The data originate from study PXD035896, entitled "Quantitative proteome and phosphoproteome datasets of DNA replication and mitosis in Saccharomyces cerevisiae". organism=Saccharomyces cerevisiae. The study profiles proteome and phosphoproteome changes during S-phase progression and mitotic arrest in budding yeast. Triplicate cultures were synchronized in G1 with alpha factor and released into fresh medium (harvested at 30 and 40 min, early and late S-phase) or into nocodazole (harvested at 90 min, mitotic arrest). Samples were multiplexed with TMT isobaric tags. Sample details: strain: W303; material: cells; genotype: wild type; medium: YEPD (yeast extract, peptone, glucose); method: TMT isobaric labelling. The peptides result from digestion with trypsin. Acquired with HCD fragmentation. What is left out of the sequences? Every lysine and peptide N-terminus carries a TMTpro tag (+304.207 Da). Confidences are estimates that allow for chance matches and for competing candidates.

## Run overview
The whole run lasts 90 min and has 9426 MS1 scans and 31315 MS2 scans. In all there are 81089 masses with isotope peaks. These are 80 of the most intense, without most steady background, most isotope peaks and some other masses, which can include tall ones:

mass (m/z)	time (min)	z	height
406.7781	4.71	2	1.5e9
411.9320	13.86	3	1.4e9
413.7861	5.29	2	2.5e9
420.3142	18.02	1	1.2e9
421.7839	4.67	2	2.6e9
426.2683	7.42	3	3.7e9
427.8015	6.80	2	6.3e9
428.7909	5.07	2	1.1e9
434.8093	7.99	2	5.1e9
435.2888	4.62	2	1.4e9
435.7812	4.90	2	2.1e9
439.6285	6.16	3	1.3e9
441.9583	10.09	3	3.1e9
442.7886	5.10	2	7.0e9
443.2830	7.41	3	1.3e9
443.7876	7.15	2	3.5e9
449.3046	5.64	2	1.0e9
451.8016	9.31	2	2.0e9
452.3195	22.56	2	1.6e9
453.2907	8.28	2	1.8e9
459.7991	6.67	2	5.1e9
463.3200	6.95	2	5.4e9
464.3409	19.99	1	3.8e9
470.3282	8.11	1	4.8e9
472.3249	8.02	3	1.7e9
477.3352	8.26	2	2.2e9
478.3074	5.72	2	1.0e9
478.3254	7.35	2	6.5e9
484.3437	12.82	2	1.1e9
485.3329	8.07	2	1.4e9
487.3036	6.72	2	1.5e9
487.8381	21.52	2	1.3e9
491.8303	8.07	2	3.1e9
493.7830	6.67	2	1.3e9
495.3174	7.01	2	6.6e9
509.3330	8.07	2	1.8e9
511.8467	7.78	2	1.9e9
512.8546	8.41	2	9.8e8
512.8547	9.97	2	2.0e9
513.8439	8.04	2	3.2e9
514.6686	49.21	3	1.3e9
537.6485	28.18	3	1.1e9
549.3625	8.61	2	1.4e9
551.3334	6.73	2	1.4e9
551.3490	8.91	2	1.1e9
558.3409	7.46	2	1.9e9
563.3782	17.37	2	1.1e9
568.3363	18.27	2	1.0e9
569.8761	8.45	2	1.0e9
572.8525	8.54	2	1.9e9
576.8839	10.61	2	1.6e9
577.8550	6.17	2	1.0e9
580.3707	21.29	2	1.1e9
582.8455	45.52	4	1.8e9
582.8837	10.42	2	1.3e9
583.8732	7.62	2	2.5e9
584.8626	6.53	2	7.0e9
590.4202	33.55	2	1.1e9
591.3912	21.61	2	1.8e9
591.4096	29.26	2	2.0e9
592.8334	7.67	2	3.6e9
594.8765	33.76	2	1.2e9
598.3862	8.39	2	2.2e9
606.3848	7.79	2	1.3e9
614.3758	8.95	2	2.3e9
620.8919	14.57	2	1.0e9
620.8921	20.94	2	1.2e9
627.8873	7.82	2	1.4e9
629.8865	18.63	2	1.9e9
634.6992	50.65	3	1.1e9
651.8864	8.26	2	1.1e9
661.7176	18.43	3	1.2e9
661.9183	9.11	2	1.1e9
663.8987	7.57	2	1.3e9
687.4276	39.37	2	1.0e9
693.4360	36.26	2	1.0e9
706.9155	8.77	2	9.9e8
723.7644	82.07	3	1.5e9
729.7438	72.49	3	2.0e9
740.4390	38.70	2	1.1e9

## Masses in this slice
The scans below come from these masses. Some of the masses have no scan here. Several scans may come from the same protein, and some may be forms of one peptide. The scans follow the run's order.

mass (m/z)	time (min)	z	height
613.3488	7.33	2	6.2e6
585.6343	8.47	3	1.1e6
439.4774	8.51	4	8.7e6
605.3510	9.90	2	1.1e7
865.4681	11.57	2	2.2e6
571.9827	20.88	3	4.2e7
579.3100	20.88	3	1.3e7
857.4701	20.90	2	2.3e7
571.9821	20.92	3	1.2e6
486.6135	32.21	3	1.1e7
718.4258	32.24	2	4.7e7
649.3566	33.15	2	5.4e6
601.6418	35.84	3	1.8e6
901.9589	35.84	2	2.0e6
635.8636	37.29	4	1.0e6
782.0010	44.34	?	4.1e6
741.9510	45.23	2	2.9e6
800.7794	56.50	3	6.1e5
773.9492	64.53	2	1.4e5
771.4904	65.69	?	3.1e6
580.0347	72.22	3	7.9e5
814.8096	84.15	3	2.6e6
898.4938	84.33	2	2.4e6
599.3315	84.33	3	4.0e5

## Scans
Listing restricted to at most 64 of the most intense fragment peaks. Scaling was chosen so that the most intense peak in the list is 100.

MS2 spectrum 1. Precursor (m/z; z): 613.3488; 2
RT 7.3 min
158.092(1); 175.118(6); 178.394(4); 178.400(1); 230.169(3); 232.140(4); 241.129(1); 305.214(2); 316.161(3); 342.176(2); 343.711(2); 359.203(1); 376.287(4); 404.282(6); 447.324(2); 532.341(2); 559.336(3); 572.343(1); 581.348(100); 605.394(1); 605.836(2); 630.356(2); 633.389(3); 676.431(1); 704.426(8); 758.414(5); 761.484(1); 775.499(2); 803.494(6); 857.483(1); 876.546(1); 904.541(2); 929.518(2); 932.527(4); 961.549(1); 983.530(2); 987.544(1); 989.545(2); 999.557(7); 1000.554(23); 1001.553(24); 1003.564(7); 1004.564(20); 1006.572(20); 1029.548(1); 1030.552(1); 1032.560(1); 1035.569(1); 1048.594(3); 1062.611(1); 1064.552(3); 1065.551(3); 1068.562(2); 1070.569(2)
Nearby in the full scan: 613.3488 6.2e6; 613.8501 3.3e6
Peaks accounted for: {"y1-NH3": 158.092, "y1": 175.118, "whole tag": 305.214, "y3-CH4SO": 359.203, "a1": 376.287, "b1": 404.282, "b2": 532.341, "precursor-CH4SO^2+": 581.348, "a3": 605.394, "y6-CH4SO": 630.356, "b3": 633.389, "a4": 676.431, "b4": 704.426, "y7-CH4SO": 758.414, "a5": 775.499, "b5": 803.494, "a6": 876.546, "b6": 904.541}
Peptide: VQTAVTM[Oxidation]R - 0.90

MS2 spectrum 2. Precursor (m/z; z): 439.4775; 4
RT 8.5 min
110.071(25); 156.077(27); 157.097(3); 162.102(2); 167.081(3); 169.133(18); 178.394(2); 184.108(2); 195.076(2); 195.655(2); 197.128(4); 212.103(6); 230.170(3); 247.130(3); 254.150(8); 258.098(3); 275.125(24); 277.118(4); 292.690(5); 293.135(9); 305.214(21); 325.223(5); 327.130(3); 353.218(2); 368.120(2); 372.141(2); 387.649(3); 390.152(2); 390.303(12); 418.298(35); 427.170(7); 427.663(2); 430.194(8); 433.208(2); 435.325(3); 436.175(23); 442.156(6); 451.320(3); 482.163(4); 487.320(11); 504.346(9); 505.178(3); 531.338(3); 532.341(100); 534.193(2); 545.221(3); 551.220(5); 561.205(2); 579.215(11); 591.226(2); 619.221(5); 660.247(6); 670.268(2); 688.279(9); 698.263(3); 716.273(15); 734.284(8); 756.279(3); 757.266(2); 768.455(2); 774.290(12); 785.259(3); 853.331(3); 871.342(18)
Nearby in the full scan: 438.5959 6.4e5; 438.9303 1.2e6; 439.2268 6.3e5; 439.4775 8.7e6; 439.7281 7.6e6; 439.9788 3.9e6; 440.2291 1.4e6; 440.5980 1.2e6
Peaks accounted for: {"imm. H": 110.071, "y1": 156.077, "internal VG": 157.097, "internal PV-CO": 169.133, "internal NP-CO": 184.108, "internal PV": 197.128, "internal NP": 212.103, "internal PVG": 254.150, "y2-H2O": 275.125, "y2": 293.135, "whole tag": 305.214, "internal PND": 327.130, "internal PVGV": 353.218, "internal DDH": 368.120, "y6^2+": 387.649, "internal DHH": 390.152, "a1": 390.303, "b1": 418.298, "y7-H2O^2+": 427.170, "y7-NH3^2+": 427.663, "y3": 430.194, "y7^2+": 436.175, "internal PNDD": 442.156, "internal NDDH": 482.163, "a2": 504.346, "internal DDHH": 505.178, "b2": 532.341, "y4": 545.221, "internal PNDDH": 579.215, "y5": 660.247, "internal PNDDHH": 716.273, "y6-H2O": 756.279, "y6-NH3": 757.266, "b5-NH3": 768.455, "y6": 774.290, "y7-H2O": 853.331, "y7": 871.342}
Peptide: LNPVGVPNDDHHH - 0.99

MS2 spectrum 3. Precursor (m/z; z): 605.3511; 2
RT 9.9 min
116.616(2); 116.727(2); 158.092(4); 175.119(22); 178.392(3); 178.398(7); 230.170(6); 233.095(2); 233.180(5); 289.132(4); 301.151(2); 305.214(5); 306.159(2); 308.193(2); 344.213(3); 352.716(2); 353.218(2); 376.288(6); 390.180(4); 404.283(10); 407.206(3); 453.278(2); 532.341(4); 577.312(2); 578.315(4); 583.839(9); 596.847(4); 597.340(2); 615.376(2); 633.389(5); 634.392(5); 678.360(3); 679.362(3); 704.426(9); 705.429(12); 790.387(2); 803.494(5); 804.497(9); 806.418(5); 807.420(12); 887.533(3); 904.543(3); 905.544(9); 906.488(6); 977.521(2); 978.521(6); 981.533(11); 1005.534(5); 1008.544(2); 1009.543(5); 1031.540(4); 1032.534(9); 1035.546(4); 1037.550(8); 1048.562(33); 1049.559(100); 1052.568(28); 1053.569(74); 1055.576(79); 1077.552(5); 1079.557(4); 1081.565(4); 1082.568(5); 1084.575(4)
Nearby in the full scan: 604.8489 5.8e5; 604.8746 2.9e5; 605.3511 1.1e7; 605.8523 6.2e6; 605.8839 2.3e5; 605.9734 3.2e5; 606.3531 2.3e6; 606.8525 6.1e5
Relative to scan 1, this peptide measures about 16.00 Da lighter. Shared peaks include that scan's b1, b2, b3, b4, b5, b6 and y1.
Peaks accounted for: {"y1-NH3": 158.092, "y1": 175.119, "y2-NH3": 289.132, "whole tag": 305.214, "y2": 306.159, "a1": 376.288, "y3-NH3": 390.180, "b1": 404.283, "y3": 407.206, "b2": 532.341, "y5": 577.312, "b3-H2O": 615.376, "b3": 633.389, "y6": 678.360, "b4": 704.426, "b5": 803.494, "y7": 806.418, "b6": 904.543}
Peptide: VQTAVTMR - 0.99

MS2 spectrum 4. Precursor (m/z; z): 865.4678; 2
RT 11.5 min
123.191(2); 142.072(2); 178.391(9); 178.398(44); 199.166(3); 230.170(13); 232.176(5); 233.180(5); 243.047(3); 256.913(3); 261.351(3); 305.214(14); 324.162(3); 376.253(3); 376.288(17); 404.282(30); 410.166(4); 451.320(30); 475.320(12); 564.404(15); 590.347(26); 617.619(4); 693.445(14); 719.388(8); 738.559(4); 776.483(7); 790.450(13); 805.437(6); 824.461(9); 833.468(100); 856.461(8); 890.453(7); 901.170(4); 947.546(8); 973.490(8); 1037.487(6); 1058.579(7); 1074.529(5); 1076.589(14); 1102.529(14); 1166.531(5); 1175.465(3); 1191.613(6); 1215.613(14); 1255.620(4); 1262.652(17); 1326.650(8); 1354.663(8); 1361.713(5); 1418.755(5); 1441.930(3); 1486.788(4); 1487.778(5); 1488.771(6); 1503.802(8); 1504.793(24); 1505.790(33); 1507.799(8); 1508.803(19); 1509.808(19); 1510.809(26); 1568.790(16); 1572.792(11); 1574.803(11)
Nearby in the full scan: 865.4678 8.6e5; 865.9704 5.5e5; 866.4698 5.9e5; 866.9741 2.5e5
Peaks accounted for: {"whole tag": 305.214, "a1": 376.288, "b1": 404.282, "y1": 451.320, "b2": 475.320, "y2": 564.404, "b3": 590.347, "y3": 693.445, "b4": 719.388, "y4-CH4SO": 776.483, "precursor-CH4SO^2+": 833.468, "precursor-H2O^2+": 856.461, "b6": 890.453, "y6-CH4SO": 947.546, "b7-CH4SO": 973.490, "b7": 1037.487, "y7-CH4SO": 1076.589, "b8-CH4SO": 1102.529, "b8": 1166.531, "y8-CH4SO": 1191.613, "b9-CH4SO": 1215.613, "y8": 1255.620, "y9-CH4SO": 1262.652, "y9": 1326.650}
Peptide: VADENGM[Oxidation]ELK - 0.99

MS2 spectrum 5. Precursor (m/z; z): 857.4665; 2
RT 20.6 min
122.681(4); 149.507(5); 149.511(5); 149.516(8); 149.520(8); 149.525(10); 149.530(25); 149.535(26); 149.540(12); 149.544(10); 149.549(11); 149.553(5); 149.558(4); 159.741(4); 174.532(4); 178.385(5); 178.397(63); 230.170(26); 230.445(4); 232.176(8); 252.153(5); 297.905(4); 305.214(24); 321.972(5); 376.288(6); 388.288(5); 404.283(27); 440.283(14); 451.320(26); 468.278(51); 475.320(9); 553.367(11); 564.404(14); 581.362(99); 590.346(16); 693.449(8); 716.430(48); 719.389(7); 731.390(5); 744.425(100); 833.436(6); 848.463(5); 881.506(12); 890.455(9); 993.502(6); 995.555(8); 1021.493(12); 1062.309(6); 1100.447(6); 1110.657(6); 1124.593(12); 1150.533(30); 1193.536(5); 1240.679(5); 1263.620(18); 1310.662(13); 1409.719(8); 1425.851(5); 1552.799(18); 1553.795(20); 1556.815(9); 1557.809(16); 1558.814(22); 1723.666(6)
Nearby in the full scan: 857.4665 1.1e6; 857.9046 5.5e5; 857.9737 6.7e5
Compared with scan 4, the neutral mass is about 16.00 Da lighter. The peaks in common include scan 4's b1, b2, b3, b4, b6, y1, y2 and y3. Moved by the same mass: that scan's b7 to 1021.493, b8 to 1150.533, y9 to 1310.662.
Peaks accounted for: {"whole tag": 305.214, "a1": 376.288, "b1": 404.283, "y1": 451.320, "b2": 475.320, "y2": 564.404, "b3": 590.346, "y3": 693.449, "b4": 719.389, "b5": 833.436, "precursor-H2O^2+": 848.463, "y5": 881.506, "b6": 890.455, "a7": 993.502, "y6": 995.555, "b7": 1021.493, "y7": 1124.593, "b8": 1150.533, "b9": 1263.620, "y9": 1310.662}
Peptide: VADENGMELK - 0.99

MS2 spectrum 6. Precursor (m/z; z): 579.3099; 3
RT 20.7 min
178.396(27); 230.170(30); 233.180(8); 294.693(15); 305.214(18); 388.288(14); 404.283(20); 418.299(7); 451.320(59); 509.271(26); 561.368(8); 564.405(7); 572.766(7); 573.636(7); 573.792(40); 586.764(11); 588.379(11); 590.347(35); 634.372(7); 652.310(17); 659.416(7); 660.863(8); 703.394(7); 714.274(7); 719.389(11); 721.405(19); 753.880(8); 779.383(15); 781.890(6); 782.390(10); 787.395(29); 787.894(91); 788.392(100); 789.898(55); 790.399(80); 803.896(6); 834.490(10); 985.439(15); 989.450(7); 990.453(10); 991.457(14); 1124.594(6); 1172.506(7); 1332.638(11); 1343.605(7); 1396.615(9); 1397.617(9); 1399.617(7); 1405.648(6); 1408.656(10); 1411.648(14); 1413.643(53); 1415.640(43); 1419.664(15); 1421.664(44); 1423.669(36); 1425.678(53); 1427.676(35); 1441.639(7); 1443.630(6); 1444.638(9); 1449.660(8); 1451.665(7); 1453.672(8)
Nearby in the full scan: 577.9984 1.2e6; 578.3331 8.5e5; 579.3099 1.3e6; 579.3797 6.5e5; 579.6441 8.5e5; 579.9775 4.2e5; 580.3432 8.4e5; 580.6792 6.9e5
Against scan 5, the neutral mass is about 21.99 Da heavier. Recurring here: that scan's b1, b3, b4, y1 and y2. Shifted by that mass: scan 5's y9 to 1332.638.
Peaks accounted for: {"whole tag": 305.214, "b1": 404.283, "y1": 451.320, "y6^2+": 509.271, "y2": 564.405, "precursor-NH3^3+": 573.636, "y7^2+": 573.792, "b3": 590.347, "b4": 719.389, "y9": 1332.638}
Peptide: VADENGMELK with a sodium ion in place of a proton (+21.982 Da) (unlocalised) - 0.90

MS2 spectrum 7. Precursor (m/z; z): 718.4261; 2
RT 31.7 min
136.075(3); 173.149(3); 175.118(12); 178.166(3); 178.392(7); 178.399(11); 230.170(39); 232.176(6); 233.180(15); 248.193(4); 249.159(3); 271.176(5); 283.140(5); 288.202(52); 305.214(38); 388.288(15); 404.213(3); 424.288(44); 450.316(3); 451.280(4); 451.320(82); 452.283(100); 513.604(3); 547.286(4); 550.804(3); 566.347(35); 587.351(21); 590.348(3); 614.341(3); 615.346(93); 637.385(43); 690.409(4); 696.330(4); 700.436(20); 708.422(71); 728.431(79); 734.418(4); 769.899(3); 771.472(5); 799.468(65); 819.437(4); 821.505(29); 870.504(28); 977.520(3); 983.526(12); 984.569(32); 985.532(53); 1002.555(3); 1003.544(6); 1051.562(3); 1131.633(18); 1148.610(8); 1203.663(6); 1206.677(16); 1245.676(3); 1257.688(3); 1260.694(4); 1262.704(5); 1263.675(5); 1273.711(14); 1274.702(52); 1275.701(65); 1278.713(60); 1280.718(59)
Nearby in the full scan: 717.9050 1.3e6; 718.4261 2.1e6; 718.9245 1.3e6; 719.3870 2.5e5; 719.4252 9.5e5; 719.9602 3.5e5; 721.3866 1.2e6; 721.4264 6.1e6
Peaks accounted for: {"imm. Y": 136.075, "whole tag": 305.214, "a1": 424.288, "y1": 451.320, "b1": 452.283, "y2": 566.347, "a2": 587.351, "b2": 615.346, "y3": 637.385, "y4-H2O": 690.409, "a3": 700.436, "y4": 708.422, "b3": 728.431, "a4": 771.472, "b4": 799.468, "y5": 821.505, "b5": 870.504, "y6": 984.569, "b6": 985.532}
Peptide: FYIAADK - 0.99

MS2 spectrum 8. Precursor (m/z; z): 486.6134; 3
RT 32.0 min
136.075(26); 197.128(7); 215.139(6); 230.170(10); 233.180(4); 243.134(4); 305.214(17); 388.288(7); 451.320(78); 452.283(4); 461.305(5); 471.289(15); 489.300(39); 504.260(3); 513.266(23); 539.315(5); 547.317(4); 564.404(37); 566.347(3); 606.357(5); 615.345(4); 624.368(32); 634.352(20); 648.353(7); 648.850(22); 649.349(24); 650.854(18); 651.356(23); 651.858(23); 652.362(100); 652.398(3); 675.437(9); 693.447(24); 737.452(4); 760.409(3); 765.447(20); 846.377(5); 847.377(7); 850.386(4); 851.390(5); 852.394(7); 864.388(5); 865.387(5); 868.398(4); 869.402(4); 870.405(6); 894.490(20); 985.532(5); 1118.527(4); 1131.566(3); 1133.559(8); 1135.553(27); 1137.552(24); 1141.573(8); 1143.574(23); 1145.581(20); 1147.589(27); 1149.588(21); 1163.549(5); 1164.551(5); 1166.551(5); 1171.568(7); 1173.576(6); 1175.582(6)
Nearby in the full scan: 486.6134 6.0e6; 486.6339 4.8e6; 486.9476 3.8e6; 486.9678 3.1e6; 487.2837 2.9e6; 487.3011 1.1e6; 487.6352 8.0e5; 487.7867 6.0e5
Peaks accounted for: -
Peptide: not identified

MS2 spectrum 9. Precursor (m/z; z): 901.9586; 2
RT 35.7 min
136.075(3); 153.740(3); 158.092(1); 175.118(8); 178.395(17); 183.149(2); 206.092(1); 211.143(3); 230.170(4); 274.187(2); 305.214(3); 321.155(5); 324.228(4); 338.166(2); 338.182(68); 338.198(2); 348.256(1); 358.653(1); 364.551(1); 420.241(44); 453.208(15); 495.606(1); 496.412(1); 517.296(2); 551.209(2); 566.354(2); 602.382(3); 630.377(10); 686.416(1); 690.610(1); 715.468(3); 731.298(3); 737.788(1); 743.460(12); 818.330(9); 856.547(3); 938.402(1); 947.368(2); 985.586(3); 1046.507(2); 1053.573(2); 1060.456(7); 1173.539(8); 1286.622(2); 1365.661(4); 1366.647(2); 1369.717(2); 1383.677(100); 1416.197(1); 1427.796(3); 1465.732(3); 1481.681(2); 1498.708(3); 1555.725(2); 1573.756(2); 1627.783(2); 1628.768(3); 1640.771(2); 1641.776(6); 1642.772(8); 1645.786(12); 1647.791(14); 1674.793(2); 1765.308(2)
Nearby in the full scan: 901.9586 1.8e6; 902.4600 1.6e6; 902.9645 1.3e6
Peaks accounted for: {"imm. Y": 136.075, "y1-NH3": 158.092, "y1": 175.118, "internal PI-CO": 183.149, "internal PI": 211.143, "whole tag": 305.214, "y2-NH3": 321.155, "internal PII": 324.228, "y2": 338.182, "b1": 420.241, "y3": 453.208, "b2": 517.296, "y4-NH3": 551.209, "internal PIIIE": 566.354, "a3": 602.382, "b3": 630.377, "a4": 715.468, "y5": 731.298, "b4": 743.460, "y6": 818.330, "b5": 856.547, "y7": 947.368, "b6": 985.586, "y8": 1060.456, "y9": 1173.539, "y10": 1286.622, "y11-H2O": 1365.661, "y11-NH3": 1366.647, "y11": 1383.677, "b10": 1465.732}
Peptide: DPIIIESYDDYR - 0.99

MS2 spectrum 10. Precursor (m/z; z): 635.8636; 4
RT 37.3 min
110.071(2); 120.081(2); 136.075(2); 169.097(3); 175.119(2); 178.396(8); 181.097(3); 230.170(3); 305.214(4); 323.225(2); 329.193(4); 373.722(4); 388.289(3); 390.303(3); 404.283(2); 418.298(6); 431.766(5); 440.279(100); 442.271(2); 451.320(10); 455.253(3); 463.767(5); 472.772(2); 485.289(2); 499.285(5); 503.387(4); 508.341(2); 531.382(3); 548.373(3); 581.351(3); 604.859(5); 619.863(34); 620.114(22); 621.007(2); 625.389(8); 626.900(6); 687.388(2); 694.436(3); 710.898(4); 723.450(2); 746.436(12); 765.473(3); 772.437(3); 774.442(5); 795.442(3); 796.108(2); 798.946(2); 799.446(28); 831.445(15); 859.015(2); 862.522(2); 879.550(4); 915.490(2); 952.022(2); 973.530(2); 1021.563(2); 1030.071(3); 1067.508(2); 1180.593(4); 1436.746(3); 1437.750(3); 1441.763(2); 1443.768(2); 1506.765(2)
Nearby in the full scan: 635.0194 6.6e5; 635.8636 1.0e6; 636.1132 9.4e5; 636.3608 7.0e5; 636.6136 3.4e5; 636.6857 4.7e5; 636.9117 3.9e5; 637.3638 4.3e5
Peaks accounted for: {"internal PA": 169.097, "y1": 175.119, "whole tag": 305.214, "y3": 329.193, "a1": 390.303, "b1": 418.298, "y8-NH3^2+": 431.766, "y8^2+": 440.279, "y4": 485.289, "a2": 503.387, "b2": 531.382, "y5-NH3": 581.351, "y11^2+": 604.859, "precursor-CH4SO^4+": 619.863, "precursor-CH4SO^4+ isotope": 620.114, "y6-NH3": 694.436, "y13^2+": 710.898, "y7-NH3": 765.473, "b12^2+": 831.445, "y8-NH3": 862.522, "y8": 879.550, "b14^2+": 915.490}
Peptide: IIM[Oxidation]ATNRPDTLDPALLRPGR - 0.90

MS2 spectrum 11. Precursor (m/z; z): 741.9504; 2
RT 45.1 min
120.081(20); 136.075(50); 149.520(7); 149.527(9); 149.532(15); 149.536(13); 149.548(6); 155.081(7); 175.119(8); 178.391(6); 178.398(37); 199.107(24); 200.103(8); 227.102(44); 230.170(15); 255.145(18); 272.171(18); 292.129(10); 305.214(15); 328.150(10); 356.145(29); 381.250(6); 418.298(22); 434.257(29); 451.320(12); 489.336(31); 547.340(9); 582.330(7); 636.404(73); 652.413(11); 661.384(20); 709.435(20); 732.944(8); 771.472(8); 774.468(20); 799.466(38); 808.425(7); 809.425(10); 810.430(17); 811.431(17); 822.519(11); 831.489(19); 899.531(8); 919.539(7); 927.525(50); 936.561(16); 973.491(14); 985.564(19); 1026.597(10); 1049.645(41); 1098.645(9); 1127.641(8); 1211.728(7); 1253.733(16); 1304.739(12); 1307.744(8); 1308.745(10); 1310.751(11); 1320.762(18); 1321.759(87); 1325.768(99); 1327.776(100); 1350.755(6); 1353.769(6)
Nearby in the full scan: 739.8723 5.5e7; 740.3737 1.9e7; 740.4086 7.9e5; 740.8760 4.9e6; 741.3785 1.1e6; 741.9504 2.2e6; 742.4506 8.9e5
Peaks accounted for: {"y1": 175.119, "y2-NH3": 255.145, "y2": 272.171, "whole tag": 305.214, "internal PGIL": 381.250, "b1": 434.257, "b2": 547.340, "y6": 652.413, "b3": 661.384, "y7": 709.435, "precursor-H2O^2+": 732.944, "b4": 774.468, "y8": 822.519, "b5": 831.489, "y9-NH3": 919.539, "y9": 936.561, "b7": 985.564, "y10": 1049.645, "b8": 1098.645, "b9": 1211.728}
Peptide: EINLGPGILPR - 0.99

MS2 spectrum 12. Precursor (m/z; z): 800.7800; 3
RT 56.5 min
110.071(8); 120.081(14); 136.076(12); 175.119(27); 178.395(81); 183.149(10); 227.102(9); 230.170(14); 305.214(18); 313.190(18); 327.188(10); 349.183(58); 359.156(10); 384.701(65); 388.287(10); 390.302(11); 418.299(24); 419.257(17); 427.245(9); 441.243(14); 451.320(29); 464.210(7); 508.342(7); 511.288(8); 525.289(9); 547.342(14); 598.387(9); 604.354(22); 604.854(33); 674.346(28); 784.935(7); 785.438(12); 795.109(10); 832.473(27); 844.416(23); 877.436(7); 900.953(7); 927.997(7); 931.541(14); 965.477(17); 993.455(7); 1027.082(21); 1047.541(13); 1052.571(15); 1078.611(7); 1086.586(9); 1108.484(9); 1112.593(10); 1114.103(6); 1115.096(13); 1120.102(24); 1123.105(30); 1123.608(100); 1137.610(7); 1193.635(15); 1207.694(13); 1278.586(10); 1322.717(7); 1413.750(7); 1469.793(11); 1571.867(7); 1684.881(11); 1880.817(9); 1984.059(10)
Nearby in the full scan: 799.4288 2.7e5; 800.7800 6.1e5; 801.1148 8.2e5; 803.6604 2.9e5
Peaks accounted for: {"imm. F": 120.081, "y1": 175.119, "whole tag": 305.214, "y3": 349.183, "a1": 390.302, "b1": 418.299, "y4": 464.210, "b2": 547.342, "y6": 674.346, "y11^2+": 784.935, "y11^2+ isotope": 785.438, "precursor-NH3^3+": 795.109, "b5": 832.473, "b6": 931.541, "b7": 1078.611, "b8": 1193.635, "y8": 1207.694, "y9": 1322.717, "y10": 1469.793}
Peptide: LEGIDVFDTKPLDSSR - 0.99

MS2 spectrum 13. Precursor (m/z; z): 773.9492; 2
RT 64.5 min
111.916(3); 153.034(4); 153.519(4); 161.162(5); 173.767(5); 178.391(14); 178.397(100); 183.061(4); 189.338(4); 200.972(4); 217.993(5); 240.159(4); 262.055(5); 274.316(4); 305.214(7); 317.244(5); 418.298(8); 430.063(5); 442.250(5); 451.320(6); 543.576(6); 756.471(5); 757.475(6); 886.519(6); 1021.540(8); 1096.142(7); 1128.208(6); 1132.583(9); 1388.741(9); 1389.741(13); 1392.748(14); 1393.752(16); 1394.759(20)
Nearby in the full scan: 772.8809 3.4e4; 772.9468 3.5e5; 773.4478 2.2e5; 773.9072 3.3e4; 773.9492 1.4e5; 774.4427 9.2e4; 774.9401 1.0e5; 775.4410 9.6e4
Peaks accounted for: -
Peptide: no reliable match

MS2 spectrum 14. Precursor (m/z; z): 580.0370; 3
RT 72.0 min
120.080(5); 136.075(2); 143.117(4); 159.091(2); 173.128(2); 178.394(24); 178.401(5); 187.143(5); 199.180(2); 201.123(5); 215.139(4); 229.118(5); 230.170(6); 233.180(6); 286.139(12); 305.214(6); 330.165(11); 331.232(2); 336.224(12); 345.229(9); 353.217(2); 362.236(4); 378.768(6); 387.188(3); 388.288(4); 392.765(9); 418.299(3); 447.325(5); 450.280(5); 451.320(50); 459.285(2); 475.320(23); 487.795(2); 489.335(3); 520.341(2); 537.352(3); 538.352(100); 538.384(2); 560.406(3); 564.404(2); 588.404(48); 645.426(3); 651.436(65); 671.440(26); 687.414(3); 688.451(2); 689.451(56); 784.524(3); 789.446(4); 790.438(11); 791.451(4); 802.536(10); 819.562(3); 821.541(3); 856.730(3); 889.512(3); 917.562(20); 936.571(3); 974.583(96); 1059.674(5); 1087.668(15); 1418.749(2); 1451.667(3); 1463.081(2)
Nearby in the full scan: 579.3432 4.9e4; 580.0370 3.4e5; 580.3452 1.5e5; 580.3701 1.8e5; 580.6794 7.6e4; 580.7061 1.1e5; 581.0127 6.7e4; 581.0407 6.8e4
Peaks accounted for: {"internal IS-CO": 173.128, "internal LT-CO": 187.143, "internal IS": 201.123, "internal LT": 215.139, "internal LD": 229.118, "internal LDG": 286.139, "whole tag": 305.214, "internal TLD": 330.165, "b1": 362.236, "internal TLDG": 387.188, "a2": 447.325, "y1": 451.320, "b2": 475.320, "y2-H2O": 520.341, "y2": 538.352, "a3": 560.406, "b3": 588.404, "y3": 651.436, "b4-H2O": 671.440, "b4": 689.451, "b5-H2O": 784.524, "b5": 802.536, "y5": 821.541, "b6": 917.562, "y6": 936.571, "b7": 974.583, "a8": 1059.674, "b8": 1087.668}
Peptide: GLLTLDGIISK - 0.99

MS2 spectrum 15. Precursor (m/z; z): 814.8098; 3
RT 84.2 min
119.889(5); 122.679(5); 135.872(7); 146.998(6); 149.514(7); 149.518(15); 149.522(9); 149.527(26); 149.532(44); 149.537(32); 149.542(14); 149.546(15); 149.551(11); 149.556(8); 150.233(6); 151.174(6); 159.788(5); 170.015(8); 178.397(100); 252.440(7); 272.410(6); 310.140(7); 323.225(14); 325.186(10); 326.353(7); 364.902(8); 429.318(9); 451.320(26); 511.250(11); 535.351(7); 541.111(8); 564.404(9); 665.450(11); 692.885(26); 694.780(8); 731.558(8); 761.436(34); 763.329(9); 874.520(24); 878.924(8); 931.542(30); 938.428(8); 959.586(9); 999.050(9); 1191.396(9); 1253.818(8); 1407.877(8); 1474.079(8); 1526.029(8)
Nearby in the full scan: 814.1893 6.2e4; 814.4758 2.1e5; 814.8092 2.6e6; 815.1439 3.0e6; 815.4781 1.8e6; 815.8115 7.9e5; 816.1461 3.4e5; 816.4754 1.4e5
Peaks accounted for: {"internal PLN": 325.186, "y1": 451.320, "y2": 564.404, "y3": 665.450, "b4": 761.436, "b5": 874.520, "b6": 931.542, "y5": 959.586}
Peptide: VDEILGPLNEVFFTIK - 0.90

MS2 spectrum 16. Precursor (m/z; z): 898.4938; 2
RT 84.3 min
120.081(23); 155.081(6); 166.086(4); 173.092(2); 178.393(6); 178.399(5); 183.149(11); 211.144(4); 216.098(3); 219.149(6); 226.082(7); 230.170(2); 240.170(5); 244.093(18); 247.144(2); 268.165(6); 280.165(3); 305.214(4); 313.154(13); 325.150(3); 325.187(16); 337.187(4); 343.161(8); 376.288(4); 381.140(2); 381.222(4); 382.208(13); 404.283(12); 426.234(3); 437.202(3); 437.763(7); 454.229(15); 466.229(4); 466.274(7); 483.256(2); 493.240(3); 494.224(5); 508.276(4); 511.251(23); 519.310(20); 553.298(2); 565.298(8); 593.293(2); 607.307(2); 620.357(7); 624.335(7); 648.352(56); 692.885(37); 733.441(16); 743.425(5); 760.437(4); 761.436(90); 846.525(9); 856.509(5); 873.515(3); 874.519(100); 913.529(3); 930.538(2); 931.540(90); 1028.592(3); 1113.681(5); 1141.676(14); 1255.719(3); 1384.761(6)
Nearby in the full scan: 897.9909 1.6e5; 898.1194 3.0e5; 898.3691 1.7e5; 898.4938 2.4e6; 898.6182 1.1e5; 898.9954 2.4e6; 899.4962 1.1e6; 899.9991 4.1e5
Against scan 15, the neutral mass is about 646.43 Da lighter. Shared peaks include that scan's b4, b5 and b6. Shifted by that mass: that scan's y5 to 313.154 (y2 here).
Peaks accounted for: {"imm. F": 120.081, "internal GP": 155.081, "y1": 166.086, "internal PL-CO": 183.149, "internal PL": 211.144, "internal NE-CO": 216.098, "internal VF-CO": 219.149, "internal NE-H2O": 226.082, "internal NE": 244.093, "internal VF": 247.144, "internal LGP": 268.165, "whole tag": 305.214, "y2": 313.154, "internal NEV-H2O": 325.150, "internal PLN": 325.187, "internal NEV": 343.161, "a1": 376.288, "internal GPLN": 382.208, "b1": 404.283, "internal PLNE": 454.229, "b2": 519.310, "internal PLNEV": 553.298, "a3": 620.357, "b3": 648.352, "a4": 733.441, "b4-H2O": 743.425, "b4": 761.436, "a5": 846.525, "b5-H2O": 856.509, "b5": 874.519, "b6-H2O": 913.529, "b6": 931.540, "b7": 1028.592, "a8": 1113.681, "b8": 1141.676, "b9": 1255.719, "b10": 1384.761}
Peptide: VDEILGPLNEVFF - 0.99

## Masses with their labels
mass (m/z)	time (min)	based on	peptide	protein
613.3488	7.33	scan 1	VQTAVTM[Oxidation]R	DID2
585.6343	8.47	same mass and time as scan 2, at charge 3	LNPVGVPNDDHHH	COX4
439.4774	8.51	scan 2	LNPVGVPNDDHHH	COX4
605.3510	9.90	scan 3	VQTAVTMR	DID2
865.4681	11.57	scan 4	VADENGM[Oxidation]ELK	DID2
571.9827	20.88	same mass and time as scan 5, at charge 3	VADENGMELK	DID2
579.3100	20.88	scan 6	VADENGMELK + a sodium ion in place of a proton (+21.982 Da) (site open)	DID2
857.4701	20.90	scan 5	VADENGMELK	DID2
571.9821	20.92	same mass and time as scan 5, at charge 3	VADENGMELK	DID2
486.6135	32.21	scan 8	not assigned	-
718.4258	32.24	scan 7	FYIAADK	GAR1
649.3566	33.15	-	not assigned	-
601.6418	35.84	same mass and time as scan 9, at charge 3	DPIIIESYDDYR	COX4
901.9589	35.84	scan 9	DPIIIESYDDYR	COX4
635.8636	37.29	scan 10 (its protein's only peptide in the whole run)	IIM[Oxidation]ATNRPDTLDPALLRPGR	RPT4 (rests on one peptide)
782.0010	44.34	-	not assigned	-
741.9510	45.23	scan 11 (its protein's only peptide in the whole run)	EINLGPGILPR	KGD1 (rests on one peptide)
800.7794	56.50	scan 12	LEGIDVFDTKPLDSSR	COX4
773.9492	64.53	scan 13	not assigned	-
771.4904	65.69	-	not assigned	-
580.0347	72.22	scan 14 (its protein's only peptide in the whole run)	GLLTLDGIISK	OM14 (rests on one peptide)
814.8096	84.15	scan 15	VDEILGPLNEVFFTIK	GAR1
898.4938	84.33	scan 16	VDEILGPLNEVFF	GAR1
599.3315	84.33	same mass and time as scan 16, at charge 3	VDEILGPLNEVFF	GAR1

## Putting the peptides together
- Scans 1, 3, 4, 5 and 6: 2 peptides of Vacuolar protein-sorting-associated protein 46 (DID2, P69771). These scans cover residues 83-90 and 160-169 of its 204 residues.
- Scans 2, 9 and 12: 3 peptides of Cytochrome c oxidase subunit 4, mitochondrial (COX4, P04037). These scans cover residues 75-90, 96-107 and 143-155 of its 155 residues.
- Scans 7, 15 and 16: 3 peptides of H/ACA ribonucleoprotein complex subunit GAR1 (GAR1, P28007). These scans cover residues 78-93 and 109-115 of its 205 residues.